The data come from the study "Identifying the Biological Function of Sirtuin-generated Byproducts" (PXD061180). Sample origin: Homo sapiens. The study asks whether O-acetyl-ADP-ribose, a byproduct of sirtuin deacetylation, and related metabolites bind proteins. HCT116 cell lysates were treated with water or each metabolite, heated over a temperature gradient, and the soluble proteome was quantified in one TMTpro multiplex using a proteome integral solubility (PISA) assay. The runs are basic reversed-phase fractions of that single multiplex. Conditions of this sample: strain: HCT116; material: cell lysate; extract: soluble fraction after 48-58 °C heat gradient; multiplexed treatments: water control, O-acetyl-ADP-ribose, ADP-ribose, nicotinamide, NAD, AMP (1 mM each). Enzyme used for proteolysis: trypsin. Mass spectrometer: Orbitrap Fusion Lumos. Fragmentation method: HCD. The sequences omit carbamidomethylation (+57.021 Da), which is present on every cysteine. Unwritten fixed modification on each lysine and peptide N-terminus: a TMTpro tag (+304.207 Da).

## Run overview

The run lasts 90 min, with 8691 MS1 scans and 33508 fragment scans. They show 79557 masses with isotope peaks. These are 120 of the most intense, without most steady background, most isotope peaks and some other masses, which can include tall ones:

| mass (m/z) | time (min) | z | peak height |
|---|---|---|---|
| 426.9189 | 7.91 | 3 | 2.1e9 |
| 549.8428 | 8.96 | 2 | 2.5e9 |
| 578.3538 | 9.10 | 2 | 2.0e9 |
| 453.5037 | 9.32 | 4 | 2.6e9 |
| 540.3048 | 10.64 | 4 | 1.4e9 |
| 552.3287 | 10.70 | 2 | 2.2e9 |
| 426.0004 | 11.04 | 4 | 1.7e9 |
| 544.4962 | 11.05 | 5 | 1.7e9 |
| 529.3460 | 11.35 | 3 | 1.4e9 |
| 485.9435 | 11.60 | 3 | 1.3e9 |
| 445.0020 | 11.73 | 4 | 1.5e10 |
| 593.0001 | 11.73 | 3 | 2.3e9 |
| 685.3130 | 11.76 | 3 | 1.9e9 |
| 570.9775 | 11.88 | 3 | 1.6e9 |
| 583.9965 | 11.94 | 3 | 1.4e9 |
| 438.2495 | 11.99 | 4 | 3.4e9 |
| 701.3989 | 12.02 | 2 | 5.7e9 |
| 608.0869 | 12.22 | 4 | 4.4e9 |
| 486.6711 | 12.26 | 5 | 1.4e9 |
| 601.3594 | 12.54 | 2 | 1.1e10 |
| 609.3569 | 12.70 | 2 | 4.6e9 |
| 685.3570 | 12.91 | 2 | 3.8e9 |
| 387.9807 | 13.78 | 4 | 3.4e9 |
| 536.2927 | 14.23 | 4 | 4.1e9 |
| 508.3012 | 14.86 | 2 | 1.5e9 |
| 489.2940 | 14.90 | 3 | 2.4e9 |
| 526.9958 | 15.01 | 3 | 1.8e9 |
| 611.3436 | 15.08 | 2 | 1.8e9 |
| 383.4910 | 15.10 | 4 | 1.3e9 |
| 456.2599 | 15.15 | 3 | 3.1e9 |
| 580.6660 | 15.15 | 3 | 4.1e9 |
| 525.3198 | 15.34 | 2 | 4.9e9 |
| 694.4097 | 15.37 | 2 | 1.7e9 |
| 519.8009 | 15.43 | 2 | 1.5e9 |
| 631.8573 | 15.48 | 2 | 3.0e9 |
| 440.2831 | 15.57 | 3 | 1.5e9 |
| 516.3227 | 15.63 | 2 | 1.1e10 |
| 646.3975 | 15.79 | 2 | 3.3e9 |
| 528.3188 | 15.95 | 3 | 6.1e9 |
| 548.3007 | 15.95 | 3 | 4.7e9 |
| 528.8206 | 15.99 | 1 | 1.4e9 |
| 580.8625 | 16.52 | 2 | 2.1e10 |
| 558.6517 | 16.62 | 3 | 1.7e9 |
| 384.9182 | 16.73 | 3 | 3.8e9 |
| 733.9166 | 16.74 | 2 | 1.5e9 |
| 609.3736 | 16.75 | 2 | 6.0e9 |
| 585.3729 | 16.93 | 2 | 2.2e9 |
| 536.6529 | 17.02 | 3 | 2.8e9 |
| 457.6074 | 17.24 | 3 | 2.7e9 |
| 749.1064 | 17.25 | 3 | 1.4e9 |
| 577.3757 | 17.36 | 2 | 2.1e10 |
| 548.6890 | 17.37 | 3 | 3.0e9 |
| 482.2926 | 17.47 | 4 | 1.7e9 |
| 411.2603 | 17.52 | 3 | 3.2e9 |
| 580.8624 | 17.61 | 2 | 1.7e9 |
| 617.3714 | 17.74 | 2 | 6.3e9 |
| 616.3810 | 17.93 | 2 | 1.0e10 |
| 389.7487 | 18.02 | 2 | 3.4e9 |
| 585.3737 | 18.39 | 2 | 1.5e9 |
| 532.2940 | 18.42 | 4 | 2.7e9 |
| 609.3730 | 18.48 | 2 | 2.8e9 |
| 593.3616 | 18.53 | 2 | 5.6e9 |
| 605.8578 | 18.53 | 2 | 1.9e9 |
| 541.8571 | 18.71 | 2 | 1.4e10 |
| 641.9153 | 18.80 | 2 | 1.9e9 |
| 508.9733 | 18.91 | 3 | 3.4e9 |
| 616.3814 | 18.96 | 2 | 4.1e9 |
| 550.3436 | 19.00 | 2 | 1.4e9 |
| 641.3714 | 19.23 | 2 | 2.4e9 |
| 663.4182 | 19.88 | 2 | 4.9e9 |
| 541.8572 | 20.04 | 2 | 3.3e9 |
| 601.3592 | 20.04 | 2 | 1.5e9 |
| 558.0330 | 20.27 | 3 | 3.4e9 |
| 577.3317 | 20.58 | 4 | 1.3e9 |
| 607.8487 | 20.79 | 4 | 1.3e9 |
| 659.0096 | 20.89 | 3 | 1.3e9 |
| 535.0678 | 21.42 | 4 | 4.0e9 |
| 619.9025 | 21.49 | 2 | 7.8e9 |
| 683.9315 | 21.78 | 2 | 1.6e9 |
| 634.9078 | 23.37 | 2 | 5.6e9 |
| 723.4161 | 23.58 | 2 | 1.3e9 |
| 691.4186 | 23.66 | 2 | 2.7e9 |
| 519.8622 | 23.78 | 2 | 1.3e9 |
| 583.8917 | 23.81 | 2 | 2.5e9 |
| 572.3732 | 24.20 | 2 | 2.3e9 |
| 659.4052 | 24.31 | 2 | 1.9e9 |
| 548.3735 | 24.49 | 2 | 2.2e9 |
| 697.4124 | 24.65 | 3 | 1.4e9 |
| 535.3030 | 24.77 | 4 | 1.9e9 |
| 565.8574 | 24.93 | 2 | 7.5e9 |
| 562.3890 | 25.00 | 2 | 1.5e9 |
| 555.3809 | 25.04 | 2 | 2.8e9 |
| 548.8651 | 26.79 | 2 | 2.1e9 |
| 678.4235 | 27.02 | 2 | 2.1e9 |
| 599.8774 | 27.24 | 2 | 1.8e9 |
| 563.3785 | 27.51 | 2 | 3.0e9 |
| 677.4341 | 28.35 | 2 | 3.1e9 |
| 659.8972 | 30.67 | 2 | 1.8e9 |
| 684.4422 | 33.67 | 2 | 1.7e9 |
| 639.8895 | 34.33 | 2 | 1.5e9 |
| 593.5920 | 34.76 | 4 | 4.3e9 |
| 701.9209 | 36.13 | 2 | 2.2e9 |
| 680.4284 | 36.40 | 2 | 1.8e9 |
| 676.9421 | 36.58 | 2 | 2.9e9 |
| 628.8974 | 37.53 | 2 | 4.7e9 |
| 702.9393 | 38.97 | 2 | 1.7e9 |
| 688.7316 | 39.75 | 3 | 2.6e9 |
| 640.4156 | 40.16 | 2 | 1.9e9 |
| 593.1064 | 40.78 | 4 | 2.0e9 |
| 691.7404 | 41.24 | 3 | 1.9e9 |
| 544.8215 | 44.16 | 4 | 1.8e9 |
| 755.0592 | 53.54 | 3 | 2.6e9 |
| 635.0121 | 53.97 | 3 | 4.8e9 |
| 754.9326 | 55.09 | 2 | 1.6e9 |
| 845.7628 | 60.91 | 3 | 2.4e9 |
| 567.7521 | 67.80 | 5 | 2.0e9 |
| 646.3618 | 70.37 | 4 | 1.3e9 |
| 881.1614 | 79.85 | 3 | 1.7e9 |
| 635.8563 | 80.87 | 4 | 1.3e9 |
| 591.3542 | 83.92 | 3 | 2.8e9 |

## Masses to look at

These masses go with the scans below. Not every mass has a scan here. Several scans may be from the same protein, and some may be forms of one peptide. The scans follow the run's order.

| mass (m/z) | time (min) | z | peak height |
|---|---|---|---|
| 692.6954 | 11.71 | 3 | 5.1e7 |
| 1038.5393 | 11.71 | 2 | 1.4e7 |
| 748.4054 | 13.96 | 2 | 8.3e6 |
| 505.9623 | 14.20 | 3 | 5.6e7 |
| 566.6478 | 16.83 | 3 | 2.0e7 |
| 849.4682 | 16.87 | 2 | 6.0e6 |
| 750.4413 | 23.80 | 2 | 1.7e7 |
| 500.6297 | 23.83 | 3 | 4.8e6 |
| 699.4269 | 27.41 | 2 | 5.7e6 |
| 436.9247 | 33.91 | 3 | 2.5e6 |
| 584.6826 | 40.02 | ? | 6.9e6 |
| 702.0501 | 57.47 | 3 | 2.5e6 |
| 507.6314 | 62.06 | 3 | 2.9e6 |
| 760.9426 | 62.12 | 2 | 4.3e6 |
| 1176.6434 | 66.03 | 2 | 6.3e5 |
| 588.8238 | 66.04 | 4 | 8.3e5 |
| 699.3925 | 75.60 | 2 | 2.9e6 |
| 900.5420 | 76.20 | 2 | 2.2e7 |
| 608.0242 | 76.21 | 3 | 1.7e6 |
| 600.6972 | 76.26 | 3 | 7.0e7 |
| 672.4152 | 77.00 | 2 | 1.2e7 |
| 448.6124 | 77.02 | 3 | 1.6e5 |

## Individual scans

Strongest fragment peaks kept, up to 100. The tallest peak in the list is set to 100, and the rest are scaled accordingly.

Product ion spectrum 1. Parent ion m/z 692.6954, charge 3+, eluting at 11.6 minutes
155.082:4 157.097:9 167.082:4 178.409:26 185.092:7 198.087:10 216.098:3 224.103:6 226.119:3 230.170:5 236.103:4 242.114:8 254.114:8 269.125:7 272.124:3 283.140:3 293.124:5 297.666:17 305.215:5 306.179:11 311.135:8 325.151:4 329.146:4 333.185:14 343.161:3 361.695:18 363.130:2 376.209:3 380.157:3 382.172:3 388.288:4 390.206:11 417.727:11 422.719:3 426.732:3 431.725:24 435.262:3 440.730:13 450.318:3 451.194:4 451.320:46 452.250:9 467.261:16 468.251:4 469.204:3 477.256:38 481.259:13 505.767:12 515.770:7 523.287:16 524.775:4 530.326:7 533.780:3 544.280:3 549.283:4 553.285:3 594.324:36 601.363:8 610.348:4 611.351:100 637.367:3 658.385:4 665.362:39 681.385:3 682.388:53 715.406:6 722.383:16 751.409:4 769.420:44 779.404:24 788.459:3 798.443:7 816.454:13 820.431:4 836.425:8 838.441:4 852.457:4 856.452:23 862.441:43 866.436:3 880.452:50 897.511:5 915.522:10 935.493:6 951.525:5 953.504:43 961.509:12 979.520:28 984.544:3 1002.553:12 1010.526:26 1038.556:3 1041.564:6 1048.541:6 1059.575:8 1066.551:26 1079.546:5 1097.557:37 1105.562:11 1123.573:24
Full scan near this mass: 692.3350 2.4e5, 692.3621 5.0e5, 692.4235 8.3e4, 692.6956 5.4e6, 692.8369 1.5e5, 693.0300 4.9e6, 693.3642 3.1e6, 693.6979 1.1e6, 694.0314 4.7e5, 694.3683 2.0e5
Call: M[Oxidation]AAAGGTVSGPSSACK
Confidence in the match: near certain
Peak annotations:
y1 451.320
y2 611.351
y2(2+) 306.179
y3 682.388
y4 769.420
y5 856.452
y6 953.504
y6(2+) 477.256
y7 1010.526
y7(2+) 505.767
y8 1097.557
y8(2+) 549.283
b1 452.250
b2 523.287
b3 594.324
b4 665.362
b5 722.383
b6 779.404
b7 880.452
b8 979.520
b9 1066.551
b10 1123.573
y2-17(2+) 297.666
y3-17(2+) 333.185
y4-18 751.409
y4-18(2+) 376.209
y5-18 838.441
y6-18 935.493
y6-18(2+) 468.251
y8-18 1079.546
b3-64 530.326
b4-64 601.363
b5-64 658.385
b6-64 715.406
b7-64 816.454
b7-18 862.441
b8-64 915.522
b8-18 961.509
b9-64 1002.553
b9-18 1048.541
b10-64 1059.575
b10-18 1105.562
a4 637.367
a7 852.457
a8 951.525
a9 1038.556
internal GP 155.082
internal PS-28 157.097
internal PS-18 167.082
internal PS 185.092
internal GGT-18 198.087
internal GGT 216.098
internal SGP-18 224.103
internal SGP 242.114
internal PSS-18 254.114
internal PSS 272.124
internal SGPS 329.146
internal PSSA 343.161
tag ion 305.215

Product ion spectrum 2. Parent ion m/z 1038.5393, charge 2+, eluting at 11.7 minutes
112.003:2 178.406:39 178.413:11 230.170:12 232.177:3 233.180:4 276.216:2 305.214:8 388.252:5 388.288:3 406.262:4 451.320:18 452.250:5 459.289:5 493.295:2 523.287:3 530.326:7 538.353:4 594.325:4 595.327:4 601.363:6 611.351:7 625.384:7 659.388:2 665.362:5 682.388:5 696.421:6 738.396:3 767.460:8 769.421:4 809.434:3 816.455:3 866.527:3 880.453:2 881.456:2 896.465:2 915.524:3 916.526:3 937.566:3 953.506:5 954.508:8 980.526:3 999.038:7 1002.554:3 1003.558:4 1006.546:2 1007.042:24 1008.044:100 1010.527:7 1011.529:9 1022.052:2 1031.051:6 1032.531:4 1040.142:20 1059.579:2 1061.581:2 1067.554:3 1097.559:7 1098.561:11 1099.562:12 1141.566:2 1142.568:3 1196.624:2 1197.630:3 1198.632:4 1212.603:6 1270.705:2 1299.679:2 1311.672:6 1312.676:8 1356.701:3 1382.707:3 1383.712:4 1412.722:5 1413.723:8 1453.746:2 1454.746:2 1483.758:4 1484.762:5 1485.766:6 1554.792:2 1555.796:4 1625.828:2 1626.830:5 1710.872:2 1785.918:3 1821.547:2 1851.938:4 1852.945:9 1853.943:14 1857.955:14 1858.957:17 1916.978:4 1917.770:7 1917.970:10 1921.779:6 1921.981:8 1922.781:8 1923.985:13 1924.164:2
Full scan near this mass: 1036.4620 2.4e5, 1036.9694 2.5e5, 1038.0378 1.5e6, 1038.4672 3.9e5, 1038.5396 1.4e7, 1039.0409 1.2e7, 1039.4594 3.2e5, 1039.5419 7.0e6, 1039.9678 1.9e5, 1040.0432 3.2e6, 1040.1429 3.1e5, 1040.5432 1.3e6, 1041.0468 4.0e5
Same neutral mass as scan 1, in a different charge state and at about the same time. Recurring here: scan 1's b7, y1, y2, y3, y4, y6, y7 and y8.
Call: M[Oxidation]AAAGGTVSGPSSACK
Confidence in the match: very likely
Peak annotations:
y1 451.320
y2 611.351
y3 682.388
y4 769.421
y6 953.506
y7 1010.527
y8 1097.559
y9 1196.624
b1 452.250
b2 523.287
b3 594.325
b4 665.362
b7 880.453
b2-64 459.289
b3-64 530.326
b4-64 601.363
b7-64 816.455
b8-64 915.524
b9-64 1002.554
b10-64 1059.579
p-64(2+) 1006.546
tag ion 305.214
b7 13C 881.456
b8-64 13C 916.526
y7 13C 1011.529

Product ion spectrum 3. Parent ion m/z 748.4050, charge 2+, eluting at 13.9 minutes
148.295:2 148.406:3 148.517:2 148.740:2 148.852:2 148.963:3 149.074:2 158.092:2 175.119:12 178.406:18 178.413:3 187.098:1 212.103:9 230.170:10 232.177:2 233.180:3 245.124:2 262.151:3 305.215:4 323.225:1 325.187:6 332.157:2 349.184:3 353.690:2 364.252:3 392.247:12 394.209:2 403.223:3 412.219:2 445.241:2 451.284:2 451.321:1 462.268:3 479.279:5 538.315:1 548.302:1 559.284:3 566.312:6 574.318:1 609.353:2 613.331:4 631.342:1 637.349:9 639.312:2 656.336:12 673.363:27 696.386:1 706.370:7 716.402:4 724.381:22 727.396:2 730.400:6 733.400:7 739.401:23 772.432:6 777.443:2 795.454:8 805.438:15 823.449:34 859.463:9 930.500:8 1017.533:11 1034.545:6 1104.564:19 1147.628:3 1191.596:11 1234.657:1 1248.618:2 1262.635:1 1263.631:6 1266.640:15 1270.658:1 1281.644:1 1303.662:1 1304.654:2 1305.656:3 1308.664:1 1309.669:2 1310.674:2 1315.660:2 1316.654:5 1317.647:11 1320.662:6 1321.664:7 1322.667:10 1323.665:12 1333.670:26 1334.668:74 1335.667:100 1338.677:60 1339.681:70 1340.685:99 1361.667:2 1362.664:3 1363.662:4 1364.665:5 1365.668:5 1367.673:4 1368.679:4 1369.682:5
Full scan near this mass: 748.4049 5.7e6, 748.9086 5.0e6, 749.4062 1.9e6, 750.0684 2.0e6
Call: SSSASVPNLSSR
Confidence in the match: near certain
Peak annotations:
y1 175.119
y2 262.151
y3 349.184
y4 462.268
y6 673.363
y7 772.432
y8 859.463
y9 930.500
y10 1017.533
y11 1104.564
b1 392.247
b2 479.279
b3 566.312
b4 637.349
b5 724.381
b6 823.449
b8 1034.545
b9 1147.628
b10 1234.657
y1-17 158.092
y2-17 245.124
y3-17 332.157
y4-17 445.241
y5-17 559.284
y6-17 656.336
b3-18 548.302
b5-18 706.370
b6-18 805.438
a1 364.252
a2 451.284
a3 538.315
a4 609.353
a5 696.386
a6 795.454
p-18(2+) 739.401
internal PNL 325.187
internal PNLS 412.219
tag ion 305.215

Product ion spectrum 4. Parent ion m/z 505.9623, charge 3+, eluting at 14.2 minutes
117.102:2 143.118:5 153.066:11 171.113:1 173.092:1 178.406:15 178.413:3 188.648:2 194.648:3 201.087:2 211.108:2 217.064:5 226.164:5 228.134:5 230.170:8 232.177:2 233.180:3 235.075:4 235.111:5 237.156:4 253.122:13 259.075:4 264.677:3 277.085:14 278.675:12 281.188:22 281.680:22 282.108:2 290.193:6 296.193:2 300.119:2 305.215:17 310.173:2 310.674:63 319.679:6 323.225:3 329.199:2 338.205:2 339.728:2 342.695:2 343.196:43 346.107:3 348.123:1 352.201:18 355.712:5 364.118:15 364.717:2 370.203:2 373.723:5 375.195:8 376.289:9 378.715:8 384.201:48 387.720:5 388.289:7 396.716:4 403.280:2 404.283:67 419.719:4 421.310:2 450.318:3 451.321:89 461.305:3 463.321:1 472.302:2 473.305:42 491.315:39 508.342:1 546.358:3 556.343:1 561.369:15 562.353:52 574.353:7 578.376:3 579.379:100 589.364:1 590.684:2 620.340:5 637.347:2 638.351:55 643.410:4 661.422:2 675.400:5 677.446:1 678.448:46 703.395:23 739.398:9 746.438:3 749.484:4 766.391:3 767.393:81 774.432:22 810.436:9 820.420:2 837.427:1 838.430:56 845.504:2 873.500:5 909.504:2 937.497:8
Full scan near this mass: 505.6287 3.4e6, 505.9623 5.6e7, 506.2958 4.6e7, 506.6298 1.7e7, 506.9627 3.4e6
Call: VSM[Oxidation]EAVQK
Confidence in the match: near certain
Peak annotations:
y1 451.321
y1(2+) 226.164
y2 579.379
y2(2+) 290.193
y3 678.448
y3(2+) 339.728
y4 749.484
b1 404.283
b2 491.315
b3 638.351
b4 767.393
b5 838.430
b6 937.497
y2-18 561.369
y2-17 562.353
y2-17(2+) 281.680
y3-17 661.422
b2-18 473.305
b3-64 574.353
b3-18 620.340
b4-64 703.395
b5-64 774.432
b5-18 820.420
b6-64 873.500
a1 376.289
a2 463.321
a4 739.398
a5 810.436
a6 909.504
internal AV-28 143.118
internal AV 171.113
internal EA-28 173.092
internal EA 201.087
internal SM[Oxidation]-18 217.064
internal VQ 228.134
internal SM[Oxidation] 235.075
internal M[Oxidation]E-18 259.075
internal M[Oxidation]E 277.085
internal SM[Oxidation]E-18 346.107
internal M[Oxidation]EA 348.123
internal SM[Oxidation]E 364.118
tag ion 305.215

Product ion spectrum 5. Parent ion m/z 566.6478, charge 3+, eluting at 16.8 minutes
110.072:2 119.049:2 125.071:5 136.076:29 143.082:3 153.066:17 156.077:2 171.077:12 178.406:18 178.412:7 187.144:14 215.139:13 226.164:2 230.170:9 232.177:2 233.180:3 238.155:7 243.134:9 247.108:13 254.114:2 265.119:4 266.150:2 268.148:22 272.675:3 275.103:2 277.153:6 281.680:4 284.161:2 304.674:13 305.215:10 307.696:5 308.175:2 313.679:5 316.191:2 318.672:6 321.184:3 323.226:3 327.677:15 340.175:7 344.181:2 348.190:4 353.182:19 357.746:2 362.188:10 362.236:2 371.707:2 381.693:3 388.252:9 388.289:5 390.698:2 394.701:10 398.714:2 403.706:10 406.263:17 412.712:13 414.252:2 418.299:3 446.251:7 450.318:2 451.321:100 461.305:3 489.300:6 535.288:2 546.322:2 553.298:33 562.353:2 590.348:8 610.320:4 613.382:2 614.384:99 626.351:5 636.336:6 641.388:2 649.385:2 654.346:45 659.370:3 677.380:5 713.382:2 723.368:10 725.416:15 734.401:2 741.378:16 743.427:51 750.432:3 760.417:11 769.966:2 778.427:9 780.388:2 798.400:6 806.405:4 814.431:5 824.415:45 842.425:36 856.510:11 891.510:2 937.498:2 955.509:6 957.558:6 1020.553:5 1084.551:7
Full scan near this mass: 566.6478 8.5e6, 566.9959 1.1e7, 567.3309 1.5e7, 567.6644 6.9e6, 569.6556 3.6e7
Call: TM[Oxidation]TSTLEYK
Confidence in the match: near certain
Peak annotations:
y1 451.321
y1(2+) 226.164
y2 614.384
y2(2+) 307.696
y3 743.427
y4 856.510
y5 957.558
b1 406.263
b2 553.298
b3 654.346
b4 741.378
b5 842.425
b6 955.509
b7 1084.551
y3-18 725.416
b2-64 489.300
b2-18 535.288
b3-64 590.348
b3-18 636.336
b4-64 677.380
b4-18 723.368
b5-64 778.427
b5-18 824.415
b6-64 891.510
b6-18 937.498
b7-64 1020.553
a3 626.351
a4 713.382
a5 814.431
internal TL-28 187.144
internal TL 215.139
internal LE 243.134
internal TLE 344.181
imm Y 136.076
tag ion 305.215

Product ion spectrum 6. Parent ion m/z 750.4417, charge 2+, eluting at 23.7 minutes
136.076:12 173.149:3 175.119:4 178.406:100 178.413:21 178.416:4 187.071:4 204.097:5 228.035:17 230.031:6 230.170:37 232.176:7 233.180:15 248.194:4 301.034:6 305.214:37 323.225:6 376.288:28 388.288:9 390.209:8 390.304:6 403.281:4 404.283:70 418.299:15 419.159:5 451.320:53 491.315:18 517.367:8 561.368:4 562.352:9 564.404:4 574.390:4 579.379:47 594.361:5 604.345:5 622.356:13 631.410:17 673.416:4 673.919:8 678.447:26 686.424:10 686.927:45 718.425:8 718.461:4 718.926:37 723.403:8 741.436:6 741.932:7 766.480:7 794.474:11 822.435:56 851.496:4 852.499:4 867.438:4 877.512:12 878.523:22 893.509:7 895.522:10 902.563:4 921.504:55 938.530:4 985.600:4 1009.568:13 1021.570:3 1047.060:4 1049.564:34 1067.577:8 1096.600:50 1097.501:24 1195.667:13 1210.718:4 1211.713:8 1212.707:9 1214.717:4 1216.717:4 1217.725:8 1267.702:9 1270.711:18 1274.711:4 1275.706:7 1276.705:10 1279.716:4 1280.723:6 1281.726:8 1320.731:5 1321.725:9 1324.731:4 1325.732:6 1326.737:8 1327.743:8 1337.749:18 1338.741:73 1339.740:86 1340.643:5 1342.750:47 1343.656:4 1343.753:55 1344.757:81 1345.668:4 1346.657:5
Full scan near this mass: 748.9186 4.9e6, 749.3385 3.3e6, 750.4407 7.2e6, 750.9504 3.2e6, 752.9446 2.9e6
Compared with scan 4, the neutral mass is about 16.00 Da lighter. The peaks in common include scan 4's b1, b2, y1, y2 and y3. Shifted by that mass: that scan's b3 to 622.356, b5 to 822.435, b6 to 921.504.
Call: VSMEAVQK
Confidence in the match: near certain
Peak annotations:
y1 451.320
y2 579.379
y3 678.447
y5 878.523
y6 1009.568
y7 1096.600
b1 404.283
b2 491.315
b3 622.356
b5 822.435
b6 921.504
b7 1049.564
y2-18 561.368
y2-17 562.352
b3-18 604.345
a1 376.288
a3 594.361
a6 893.509
a7 1021.570
p-18(2+) 741.436
p-17(2+) 741.932
internal SMEA 419.159
tag ion 305.214

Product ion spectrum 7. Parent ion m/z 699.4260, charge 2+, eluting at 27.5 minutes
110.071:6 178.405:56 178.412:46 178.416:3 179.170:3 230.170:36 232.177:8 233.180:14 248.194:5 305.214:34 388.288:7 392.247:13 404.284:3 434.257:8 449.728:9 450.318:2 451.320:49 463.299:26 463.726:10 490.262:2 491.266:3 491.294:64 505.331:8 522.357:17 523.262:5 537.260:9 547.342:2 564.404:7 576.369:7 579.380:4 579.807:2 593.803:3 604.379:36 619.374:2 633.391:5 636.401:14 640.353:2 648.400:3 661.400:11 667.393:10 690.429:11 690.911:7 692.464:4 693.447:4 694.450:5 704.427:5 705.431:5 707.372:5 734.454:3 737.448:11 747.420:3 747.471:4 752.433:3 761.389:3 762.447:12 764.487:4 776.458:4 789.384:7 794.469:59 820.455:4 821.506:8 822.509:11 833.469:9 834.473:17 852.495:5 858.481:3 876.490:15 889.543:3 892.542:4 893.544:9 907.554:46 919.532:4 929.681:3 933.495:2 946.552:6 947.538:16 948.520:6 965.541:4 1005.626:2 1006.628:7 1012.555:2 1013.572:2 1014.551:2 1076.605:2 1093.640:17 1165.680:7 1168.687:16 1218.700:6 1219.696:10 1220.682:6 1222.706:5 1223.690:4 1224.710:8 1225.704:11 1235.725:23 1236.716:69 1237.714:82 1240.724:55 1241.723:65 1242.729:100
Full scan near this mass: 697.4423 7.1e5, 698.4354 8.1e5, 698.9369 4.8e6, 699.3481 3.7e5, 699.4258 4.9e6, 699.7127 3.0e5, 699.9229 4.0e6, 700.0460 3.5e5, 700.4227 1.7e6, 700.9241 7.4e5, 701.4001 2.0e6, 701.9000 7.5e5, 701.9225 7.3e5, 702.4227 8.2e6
Call: WIGTNAK
Confidence in the match: near certain
Peak annotations:
y1 451.320
y2 522.357
y3 636.401
y4 737.448
y5 794.469
y6 907.554
b1 491.294
b2 604.379
b3 661.400
b4 762.447
b5 876.490
y2-17 505.331
y3-17 619.374
y5-18 776.458
y6-18 889.543
b5-18 858.481
a1 463.299
a4 734.454
p-17(2+) 690.911
tag ion 305.214

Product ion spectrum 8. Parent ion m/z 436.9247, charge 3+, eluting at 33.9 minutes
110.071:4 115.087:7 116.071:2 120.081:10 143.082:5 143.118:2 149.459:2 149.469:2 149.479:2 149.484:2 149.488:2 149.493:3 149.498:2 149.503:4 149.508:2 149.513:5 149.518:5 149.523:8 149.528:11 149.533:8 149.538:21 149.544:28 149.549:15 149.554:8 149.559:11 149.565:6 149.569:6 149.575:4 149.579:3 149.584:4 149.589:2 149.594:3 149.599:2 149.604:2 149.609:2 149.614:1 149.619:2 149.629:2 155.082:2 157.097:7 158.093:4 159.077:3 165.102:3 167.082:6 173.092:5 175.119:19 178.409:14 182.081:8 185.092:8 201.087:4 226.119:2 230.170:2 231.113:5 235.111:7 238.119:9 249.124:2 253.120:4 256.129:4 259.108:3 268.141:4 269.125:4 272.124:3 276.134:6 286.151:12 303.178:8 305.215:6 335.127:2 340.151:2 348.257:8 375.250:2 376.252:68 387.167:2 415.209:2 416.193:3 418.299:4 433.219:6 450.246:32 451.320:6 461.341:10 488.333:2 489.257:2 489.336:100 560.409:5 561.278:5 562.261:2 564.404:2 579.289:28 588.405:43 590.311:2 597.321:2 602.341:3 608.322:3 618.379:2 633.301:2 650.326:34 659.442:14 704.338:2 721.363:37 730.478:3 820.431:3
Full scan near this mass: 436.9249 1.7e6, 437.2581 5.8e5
Call: ALVAAEFQR
Confidence in the match: near certain
Peak annotations:
y1 175.119
y2 303.178
y3 450.246
y4 579.289
y5 650.326
y6 721.363
y7 820.431
b1 376.252
b2 489.336
b3 588.405
b4 659.442
b5 730.478
y1-17 158.093
y2-17 286.151
y3-17 433.219
y4-18 561.278
y4-17 562.261
y5-17 633.301
y6-17 704.338
a1 348.257
a2 461.341
a3 560.409
internal AA-28 115.087
internal AA 143.082
internal AE-28 173.092
internal AE 201.087
internal AAE 272.124
internal FQ 276.134
imm F 120.081
tag ion 305.215

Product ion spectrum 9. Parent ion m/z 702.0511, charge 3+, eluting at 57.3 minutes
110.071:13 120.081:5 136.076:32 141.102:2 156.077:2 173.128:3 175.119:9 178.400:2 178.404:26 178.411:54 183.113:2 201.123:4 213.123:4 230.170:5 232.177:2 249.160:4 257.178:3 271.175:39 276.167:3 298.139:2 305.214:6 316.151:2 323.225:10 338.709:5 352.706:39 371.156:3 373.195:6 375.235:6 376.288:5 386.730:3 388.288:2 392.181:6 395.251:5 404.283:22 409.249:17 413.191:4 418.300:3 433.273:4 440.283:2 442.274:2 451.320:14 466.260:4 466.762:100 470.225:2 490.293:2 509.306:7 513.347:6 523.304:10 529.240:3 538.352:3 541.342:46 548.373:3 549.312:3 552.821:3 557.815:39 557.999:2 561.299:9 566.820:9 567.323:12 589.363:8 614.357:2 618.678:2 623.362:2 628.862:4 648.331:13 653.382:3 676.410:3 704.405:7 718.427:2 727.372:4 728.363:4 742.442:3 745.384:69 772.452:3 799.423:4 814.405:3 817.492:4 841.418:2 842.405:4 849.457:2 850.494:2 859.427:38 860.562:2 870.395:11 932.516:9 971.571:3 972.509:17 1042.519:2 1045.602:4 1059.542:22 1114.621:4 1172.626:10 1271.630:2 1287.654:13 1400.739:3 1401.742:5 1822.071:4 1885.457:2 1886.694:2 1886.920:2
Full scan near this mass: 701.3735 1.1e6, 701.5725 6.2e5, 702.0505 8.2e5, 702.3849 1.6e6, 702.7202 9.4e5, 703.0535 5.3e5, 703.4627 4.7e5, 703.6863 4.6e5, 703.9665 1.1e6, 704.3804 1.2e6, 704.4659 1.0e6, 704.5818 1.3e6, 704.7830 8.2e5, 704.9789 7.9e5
Call: VHYLDLSLNPSGEVTR
Confidence in the match: near certain
Peak annotations:
y1 175.119
y2 276.167
y3 375.235
y5 561.299
y6 648.331
y7 745.384
y7(2+) 373.195
y8 859.427
y9 972.509
y10 1059.542
y11 1172.626
y12 1287.654
y13 1400.739
b1 404.283
b2 541.342
b2(2+) 271.175
b3 704.405
b3(2+) 352.706
b4 817.492
b4(2+) 409.249
b5 932.516
b5(2+) 466.762
b6 1045.602
b6(2+) 523.304
b7(2+) 566.820
b8(2+) 623.362
y7-18 727.372
y7-17 728.363
y8-18 841.418
y8-17 842.405
y10-17 1042.519
b7-18 1114.621
b7-18(2+) 557.815
b8-18(2+) 614.357
a1 376.288
a2 513.347
a3 676.410
internal LS-28 173.128
internal LS-18 183.113
internal LS 201.123
internal DLS-18 298.139
internal DLS 316.151
internal PSGE 371.156
internal YLD 392.181
internal PSGEV 470.225
internal HYLD 529.240
imm H 110.071
imm Y 136.076
tag ion 305.214
b7(2+) 13C 567.323
y13 13C 1401.742

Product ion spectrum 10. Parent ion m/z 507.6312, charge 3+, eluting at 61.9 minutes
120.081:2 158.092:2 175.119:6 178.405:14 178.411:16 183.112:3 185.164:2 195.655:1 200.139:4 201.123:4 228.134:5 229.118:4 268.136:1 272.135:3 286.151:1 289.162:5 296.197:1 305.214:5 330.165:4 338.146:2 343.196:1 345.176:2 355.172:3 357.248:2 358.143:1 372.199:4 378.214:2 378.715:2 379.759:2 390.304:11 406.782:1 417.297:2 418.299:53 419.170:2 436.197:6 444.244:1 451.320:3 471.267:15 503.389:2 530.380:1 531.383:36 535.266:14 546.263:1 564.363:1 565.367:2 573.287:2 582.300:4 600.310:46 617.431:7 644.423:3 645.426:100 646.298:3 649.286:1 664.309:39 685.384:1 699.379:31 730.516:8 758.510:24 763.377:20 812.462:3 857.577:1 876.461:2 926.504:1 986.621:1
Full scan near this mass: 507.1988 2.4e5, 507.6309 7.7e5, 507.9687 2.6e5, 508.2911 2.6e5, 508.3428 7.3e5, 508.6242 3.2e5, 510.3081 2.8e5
Call: IINIVEVM[Oxidation]NR
Confidence in the match: near certain
Peak annotations:
y1 175.119
y2 289.162
y3 436.197
y4 535.266
y4(2+) 268.136
y5 664.309
y6 763.377
y7 876.461
b1 418.299
b2 531.383
b3 645.426
b4 758.510
b5 857.577
b6 986.621
y1-17 158.092
y2-17 272.135
y3-64 372.199
y3-17 419.170
y4-64 471.267
y5-64 600.310
y5-18 646.298
y6-64 699.379
y7-64 812.462
y8-64 926.504
a1 390.304
a2 503.389
a3 617.431
a4 730.516
internal IN-28 200.139
internal VE-28 201.123
internal IN 228.134
internal VE 229.118
tag ion 305.214

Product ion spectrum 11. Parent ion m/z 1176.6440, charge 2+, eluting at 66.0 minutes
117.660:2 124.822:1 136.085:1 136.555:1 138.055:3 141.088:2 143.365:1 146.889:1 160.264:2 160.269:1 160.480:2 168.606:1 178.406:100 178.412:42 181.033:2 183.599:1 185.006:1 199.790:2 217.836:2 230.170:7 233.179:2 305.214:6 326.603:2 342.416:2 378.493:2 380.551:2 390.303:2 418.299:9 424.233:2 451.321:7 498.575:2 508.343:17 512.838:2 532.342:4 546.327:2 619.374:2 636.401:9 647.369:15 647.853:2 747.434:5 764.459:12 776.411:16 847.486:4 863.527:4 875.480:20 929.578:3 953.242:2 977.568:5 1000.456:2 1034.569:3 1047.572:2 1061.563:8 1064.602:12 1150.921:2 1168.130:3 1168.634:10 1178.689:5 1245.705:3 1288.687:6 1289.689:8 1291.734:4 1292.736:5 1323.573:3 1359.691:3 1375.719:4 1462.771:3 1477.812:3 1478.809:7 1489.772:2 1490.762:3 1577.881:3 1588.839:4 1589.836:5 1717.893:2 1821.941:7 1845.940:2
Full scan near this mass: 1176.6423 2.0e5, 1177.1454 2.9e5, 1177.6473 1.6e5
Call: LNDEVWNLSNVQQGK
Confidence in the match: near certain
Peak annotations:
y1 451.321
y2 508.343
y3 636.401
y4 764.459
y5 863.527
y6 977.568
y7 1064.602
y9 1291.734
y10 1477.812
b1 418.299
b2 532.342
b3 647.369
b4 776.411
b5 875.480
b6 1061.563
b8 1288.687
b9 1375.719
b10 1489.772
b11 1588.839
y4-17 747.434
y7-17 1047.572
a1 390.303
a3 619.374
a5 847.486
p-17(2+) 1168.130
tag ion 305.214
b8 13C 1289.689
y9 13C 1292.736
b11 13C 1589.836

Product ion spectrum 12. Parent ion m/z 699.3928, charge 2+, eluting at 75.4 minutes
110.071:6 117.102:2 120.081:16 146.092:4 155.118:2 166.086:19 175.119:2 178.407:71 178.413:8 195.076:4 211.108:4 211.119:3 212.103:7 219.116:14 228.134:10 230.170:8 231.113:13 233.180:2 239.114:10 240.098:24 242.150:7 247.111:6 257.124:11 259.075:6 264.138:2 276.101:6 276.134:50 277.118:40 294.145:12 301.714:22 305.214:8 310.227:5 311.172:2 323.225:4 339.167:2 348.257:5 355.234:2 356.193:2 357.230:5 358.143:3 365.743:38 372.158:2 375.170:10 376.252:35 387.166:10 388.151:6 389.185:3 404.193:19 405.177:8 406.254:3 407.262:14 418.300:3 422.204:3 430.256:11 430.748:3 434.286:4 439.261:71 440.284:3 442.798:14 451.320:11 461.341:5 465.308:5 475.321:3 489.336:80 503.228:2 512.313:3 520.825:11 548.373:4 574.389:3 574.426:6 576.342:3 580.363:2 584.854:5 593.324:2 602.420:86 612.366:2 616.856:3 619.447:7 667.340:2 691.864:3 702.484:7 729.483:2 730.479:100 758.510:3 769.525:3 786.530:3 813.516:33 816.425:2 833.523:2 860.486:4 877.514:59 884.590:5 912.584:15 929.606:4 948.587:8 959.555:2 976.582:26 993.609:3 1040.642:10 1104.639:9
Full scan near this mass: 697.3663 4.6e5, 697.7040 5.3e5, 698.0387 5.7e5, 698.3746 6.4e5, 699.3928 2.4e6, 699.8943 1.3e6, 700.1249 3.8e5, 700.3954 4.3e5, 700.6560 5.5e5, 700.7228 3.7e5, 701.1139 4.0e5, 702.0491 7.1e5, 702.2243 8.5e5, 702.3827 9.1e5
Call: ALLQM[Oxidation]VQQF
Confidence in the match: near certain
Peak annotations:
y1 166.086
y2 294.145
y3 422.204
b1 376.252
b2 489.336
b3 602.420
b4 730.479
b5 877.514
b6 976.582
b7 1104.639
y2-18 276.134
y2-17 277.118
y3-18 404.193
y3-17 405.177
b5-64 813.516
b5-17 860.486
b6-64 912.584
b6-17 959.555
b7-64 1040.642
a1 348.257
a2 461.341
a3 574.426
a4 702.484
a6 948.587
internal M[Oxidation]V-28 219.116
internal VQ 228.134
internal LQ 242.150
internal M[Oxidation]V 247.111
internal QQ 257.124
internal QM[Oxidation] 276.101
internal LLQ 355.234
internal VQQ 356.193
internal QM[Oxidation]V 375.170
internal LQM[Oxidation] 389.185
internal QM[Oxidation]VQ 503.228
imm F 120.081
tag ion 305.214

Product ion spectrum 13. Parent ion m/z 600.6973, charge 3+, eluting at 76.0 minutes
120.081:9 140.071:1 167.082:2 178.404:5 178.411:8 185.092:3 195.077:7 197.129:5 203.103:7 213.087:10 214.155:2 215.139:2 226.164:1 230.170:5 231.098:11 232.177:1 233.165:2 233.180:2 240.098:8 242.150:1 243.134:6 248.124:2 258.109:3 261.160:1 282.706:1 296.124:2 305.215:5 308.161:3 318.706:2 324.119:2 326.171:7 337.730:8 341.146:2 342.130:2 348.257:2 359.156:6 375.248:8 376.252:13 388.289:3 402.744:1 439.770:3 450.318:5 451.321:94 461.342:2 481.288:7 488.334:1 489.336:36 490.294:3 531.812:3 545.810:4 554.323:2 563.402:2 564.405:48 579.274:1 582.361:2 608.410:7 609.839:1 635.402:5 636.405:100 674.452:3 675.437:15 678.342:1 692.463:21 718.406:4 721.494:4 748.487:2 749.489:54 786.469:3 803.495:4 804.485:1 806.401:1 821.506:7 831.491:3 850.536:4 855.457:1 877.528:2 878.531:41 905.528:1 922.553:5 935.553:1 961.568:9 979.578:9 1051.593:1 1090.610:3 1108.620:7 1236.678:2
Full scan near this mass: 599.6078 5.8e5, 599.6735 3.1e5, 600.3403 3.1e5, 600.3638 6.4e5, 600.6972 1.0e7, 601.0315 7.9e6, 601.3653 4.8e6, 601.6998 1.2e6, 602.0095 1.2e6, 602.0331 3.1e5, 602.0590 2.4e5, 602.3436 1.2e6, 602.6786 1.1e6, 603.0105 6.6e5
Call: ALFLETEQLK
Confidence in the match: near certain
Peak annotations:
y1 451.321
y1(2+) 226.164
y2 564.405
y2(2+) 282.706
y3 692.463
y4 821.506
y5 922.553
y6 1051.593
b1 376.252
b2 489.336
b3 636.405
b4 749.489
b5 878.531
b6 979.578
b7 1108.620
b8 1236.678
y3-18 674.452
y3-17 675.437
y4-18 803.495
y4-17 804.485
y4-17(2+) 402.744
y5-17 905.528
b6-18 961.568
b7-18 1090.610
a1 348.257
a2 461.342
a3 608.410
a4 721.494
a5 850.536
internal ET-28 203.103
internal ET-18 213.087
internal QL-28 214.155
internal LE-28 215.139
internal ET 231.098
internal LF-28 233.165
internal EQ-18 240.098
internal QL 242.150
internal LE 243.134
internal EQ 258.109
internal LF 261.160
internal TEQ-18 341.146
internal TEQ 359.156
imm F 120.081
tag ion 305.215

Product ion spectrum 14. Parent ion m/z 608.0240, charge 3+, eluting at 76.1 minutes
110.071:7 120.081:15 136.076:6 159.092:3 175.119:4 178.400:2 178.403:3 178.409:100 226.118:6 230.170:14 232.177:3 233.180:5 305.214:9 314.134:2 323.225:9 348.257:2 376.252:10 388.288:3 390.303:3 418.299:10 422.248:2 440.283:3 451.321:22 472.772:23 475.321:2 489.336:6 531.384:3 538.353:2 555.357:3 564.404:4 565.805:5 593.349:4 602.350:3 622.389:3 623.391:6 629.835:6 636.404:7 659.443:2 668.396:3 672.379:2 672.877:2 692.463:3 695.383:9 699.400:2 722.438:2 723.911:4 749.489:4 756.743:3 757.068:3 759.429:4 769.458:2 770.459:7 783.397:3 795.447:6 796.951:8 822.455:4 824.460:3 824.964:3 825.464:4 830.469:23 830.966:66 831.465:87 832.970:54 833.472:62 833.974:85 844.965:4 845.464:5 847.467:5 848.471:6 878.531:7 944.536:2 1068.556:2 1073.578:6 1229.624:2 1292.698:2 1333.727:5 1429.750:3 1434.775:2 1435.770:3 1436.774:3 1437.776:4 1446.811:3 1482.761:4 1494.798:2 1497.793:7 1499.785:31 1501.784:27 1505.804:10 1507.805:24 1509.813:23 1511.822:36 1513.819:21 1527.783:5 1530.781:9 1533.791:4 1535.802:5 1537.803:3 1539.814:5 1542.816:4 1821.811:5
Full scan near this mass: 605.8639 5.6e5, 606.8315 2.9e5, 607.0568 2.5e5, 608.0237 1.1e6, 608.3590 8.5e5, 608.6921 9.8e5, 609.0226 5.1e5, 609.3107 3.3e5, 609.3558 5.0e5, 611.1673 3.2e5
Call: ALFLETEQLK plus a sodium ion in place of a proton (+21.982 Da), site not determined
Confidence in the match: toss-up
Peak annotations:
y1 451.321
y2 564.404
y3 692.463
y4(2+) 422.248
y5 944.536
y5(2+) 472.772
y6 1073.578
y8 1333.727
y9 1446.811
y9(2+) 723.911
b1 376.252
b2 489.336
b3 636.404
b4 749.489
b5 878.531
a1 348.257
p-17(3+) 602.350
imm F 120.081
tag ion 305.214

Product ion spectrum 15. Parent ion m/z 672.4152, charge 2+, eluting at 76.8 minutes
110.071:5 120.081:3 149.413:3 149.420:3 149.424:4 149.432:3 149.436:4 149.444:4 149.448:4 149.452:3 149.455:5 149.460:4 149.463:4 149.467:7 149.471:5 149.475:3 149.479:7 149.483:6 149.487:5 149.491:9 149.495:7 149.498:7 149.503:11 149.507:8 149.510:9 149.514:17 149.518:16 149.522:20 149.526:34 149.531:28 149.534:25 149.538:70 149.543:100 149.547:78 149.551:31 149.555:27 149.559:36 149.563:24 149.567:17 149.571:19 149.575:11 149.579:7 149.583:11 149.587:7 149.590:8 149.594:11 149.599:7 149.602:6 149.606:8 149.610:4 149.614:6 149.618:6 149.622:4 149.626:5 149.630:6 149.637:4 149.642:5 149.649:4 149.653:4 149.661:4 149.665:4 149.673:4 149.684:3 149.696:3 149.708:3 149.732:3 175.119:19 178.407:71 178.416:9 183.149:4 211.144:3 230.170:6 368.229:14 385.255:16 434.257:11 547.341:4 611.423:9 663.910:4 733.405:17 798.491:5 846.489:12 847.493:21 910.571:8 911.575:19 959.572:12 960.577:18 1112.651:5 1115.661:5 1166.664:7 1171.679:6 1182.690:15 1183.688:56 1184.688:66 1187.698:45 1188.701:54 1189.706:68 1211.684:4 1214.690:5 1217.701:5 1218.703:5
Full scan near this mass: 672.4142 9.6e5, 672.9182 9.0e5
Call: ELGELIPLR
Confidence in the match: very likely
Peak annotations:
y1 175.119
y3 385.255
y5 611.423
y8 910.571
b1 434.257
b2 547.341
b4 733.405
b5 846.489
b6 959.572
y3-17 368.229

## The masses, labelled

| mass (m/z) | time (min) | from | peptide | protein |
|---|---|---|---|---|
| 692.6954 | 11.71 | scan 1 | M[Oxidation]AAAGGTVSGPSSACK | HECTD1 |
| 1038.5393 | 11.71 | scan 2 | M[Oxidation]AAAGGTVSGPSSACK | HECTD1 |
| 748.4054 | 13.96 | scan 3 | SSSASVPNLSSR | HECTD1 |
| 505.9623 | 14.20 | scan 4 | VSM[Oxidation]EAVQK | CRYZL1 |
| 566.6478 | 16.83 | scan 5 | TM[Oxidation]TSTLEYK | ALCAM |
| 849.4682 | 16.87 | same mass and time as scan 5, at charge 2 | TM[Oxidation]TSTLEYK | ALCAM |
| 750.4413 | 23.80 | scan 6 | VSMEAVQK | CRYZL1 |
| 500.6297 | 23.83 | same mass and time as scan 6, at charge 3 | VSMEAVQK | CRYZL1 |
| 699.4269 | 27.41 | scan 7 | WIGTNAK | HECTD1 |
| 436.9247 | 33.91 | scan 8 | ALVAAEFQR | HECTD1 |
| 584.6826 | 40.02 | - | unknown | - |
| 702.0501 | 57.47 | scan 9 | VHYLDLSLNPSGEVTR | ALCAM |
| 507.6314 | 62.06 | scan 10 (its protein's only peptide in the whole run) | IINIVEVM[Oxidation]NR | ATG101 (rests on one peptide) |
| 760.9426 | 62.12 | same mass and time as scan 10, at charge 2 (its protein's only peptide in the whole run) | IINIVEVM[Oxidation]NR | ATG101 (rests on one peptide) |
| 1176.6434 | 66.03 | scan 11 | LNDEVWNLSNVQQGK | CRYZL1 |
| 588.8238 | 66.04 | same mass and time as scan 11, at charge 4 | LNDEVWNLSNVQQGK | CRYZL1 |
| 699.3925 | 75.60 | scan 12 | ALLQM[Oxidation]VQQF | DNM2 (or a close relative) |
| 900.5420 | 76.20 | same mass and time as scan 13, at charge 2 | ALFLETEQLK | ALCAM |
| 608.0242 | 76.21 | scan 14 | ALFLETEQLK + a sodium ion in place of a proton (+21.982 Da) (site open) (only a guess) | ALCAM, if the peptide is right |
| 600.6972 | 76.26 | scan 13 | ALFLETEQLK | ALCAM |
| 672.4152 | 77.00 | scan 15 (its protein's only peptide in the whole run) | ELGELIPLR | NUMA1 (rests on one peptide) |
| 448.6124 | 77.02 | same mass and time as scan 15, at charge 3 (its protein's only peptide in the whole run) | ELGELIPLR | NUMA1 (rests on one peptide) |

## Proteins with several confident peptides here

- Scans 1, 2, 3, 7 and 8: 4 peptides of E3 ubiquitin-protein ligase HECTD1 (HECTD1, Q9ULT8). These scans cover residues 240-255, 1079-1085, 1529-1540 and 2179-2187 of its 2610 residues.
- Scans 4, 6 and 11: 2 peptides of Quinone oxidoreductase-like protein 1 (CRYZL1, O95825). These scans cover residues 285-299 and 331-338 of its 349 residues.
- Scans 5, 9 and 13: 3 peptides of CD166 antigen (ALCAM, Q13740). These scans cover residues 143-152, 200-208 and 329-344 of its 583 residues. Scan 14 may belong here too.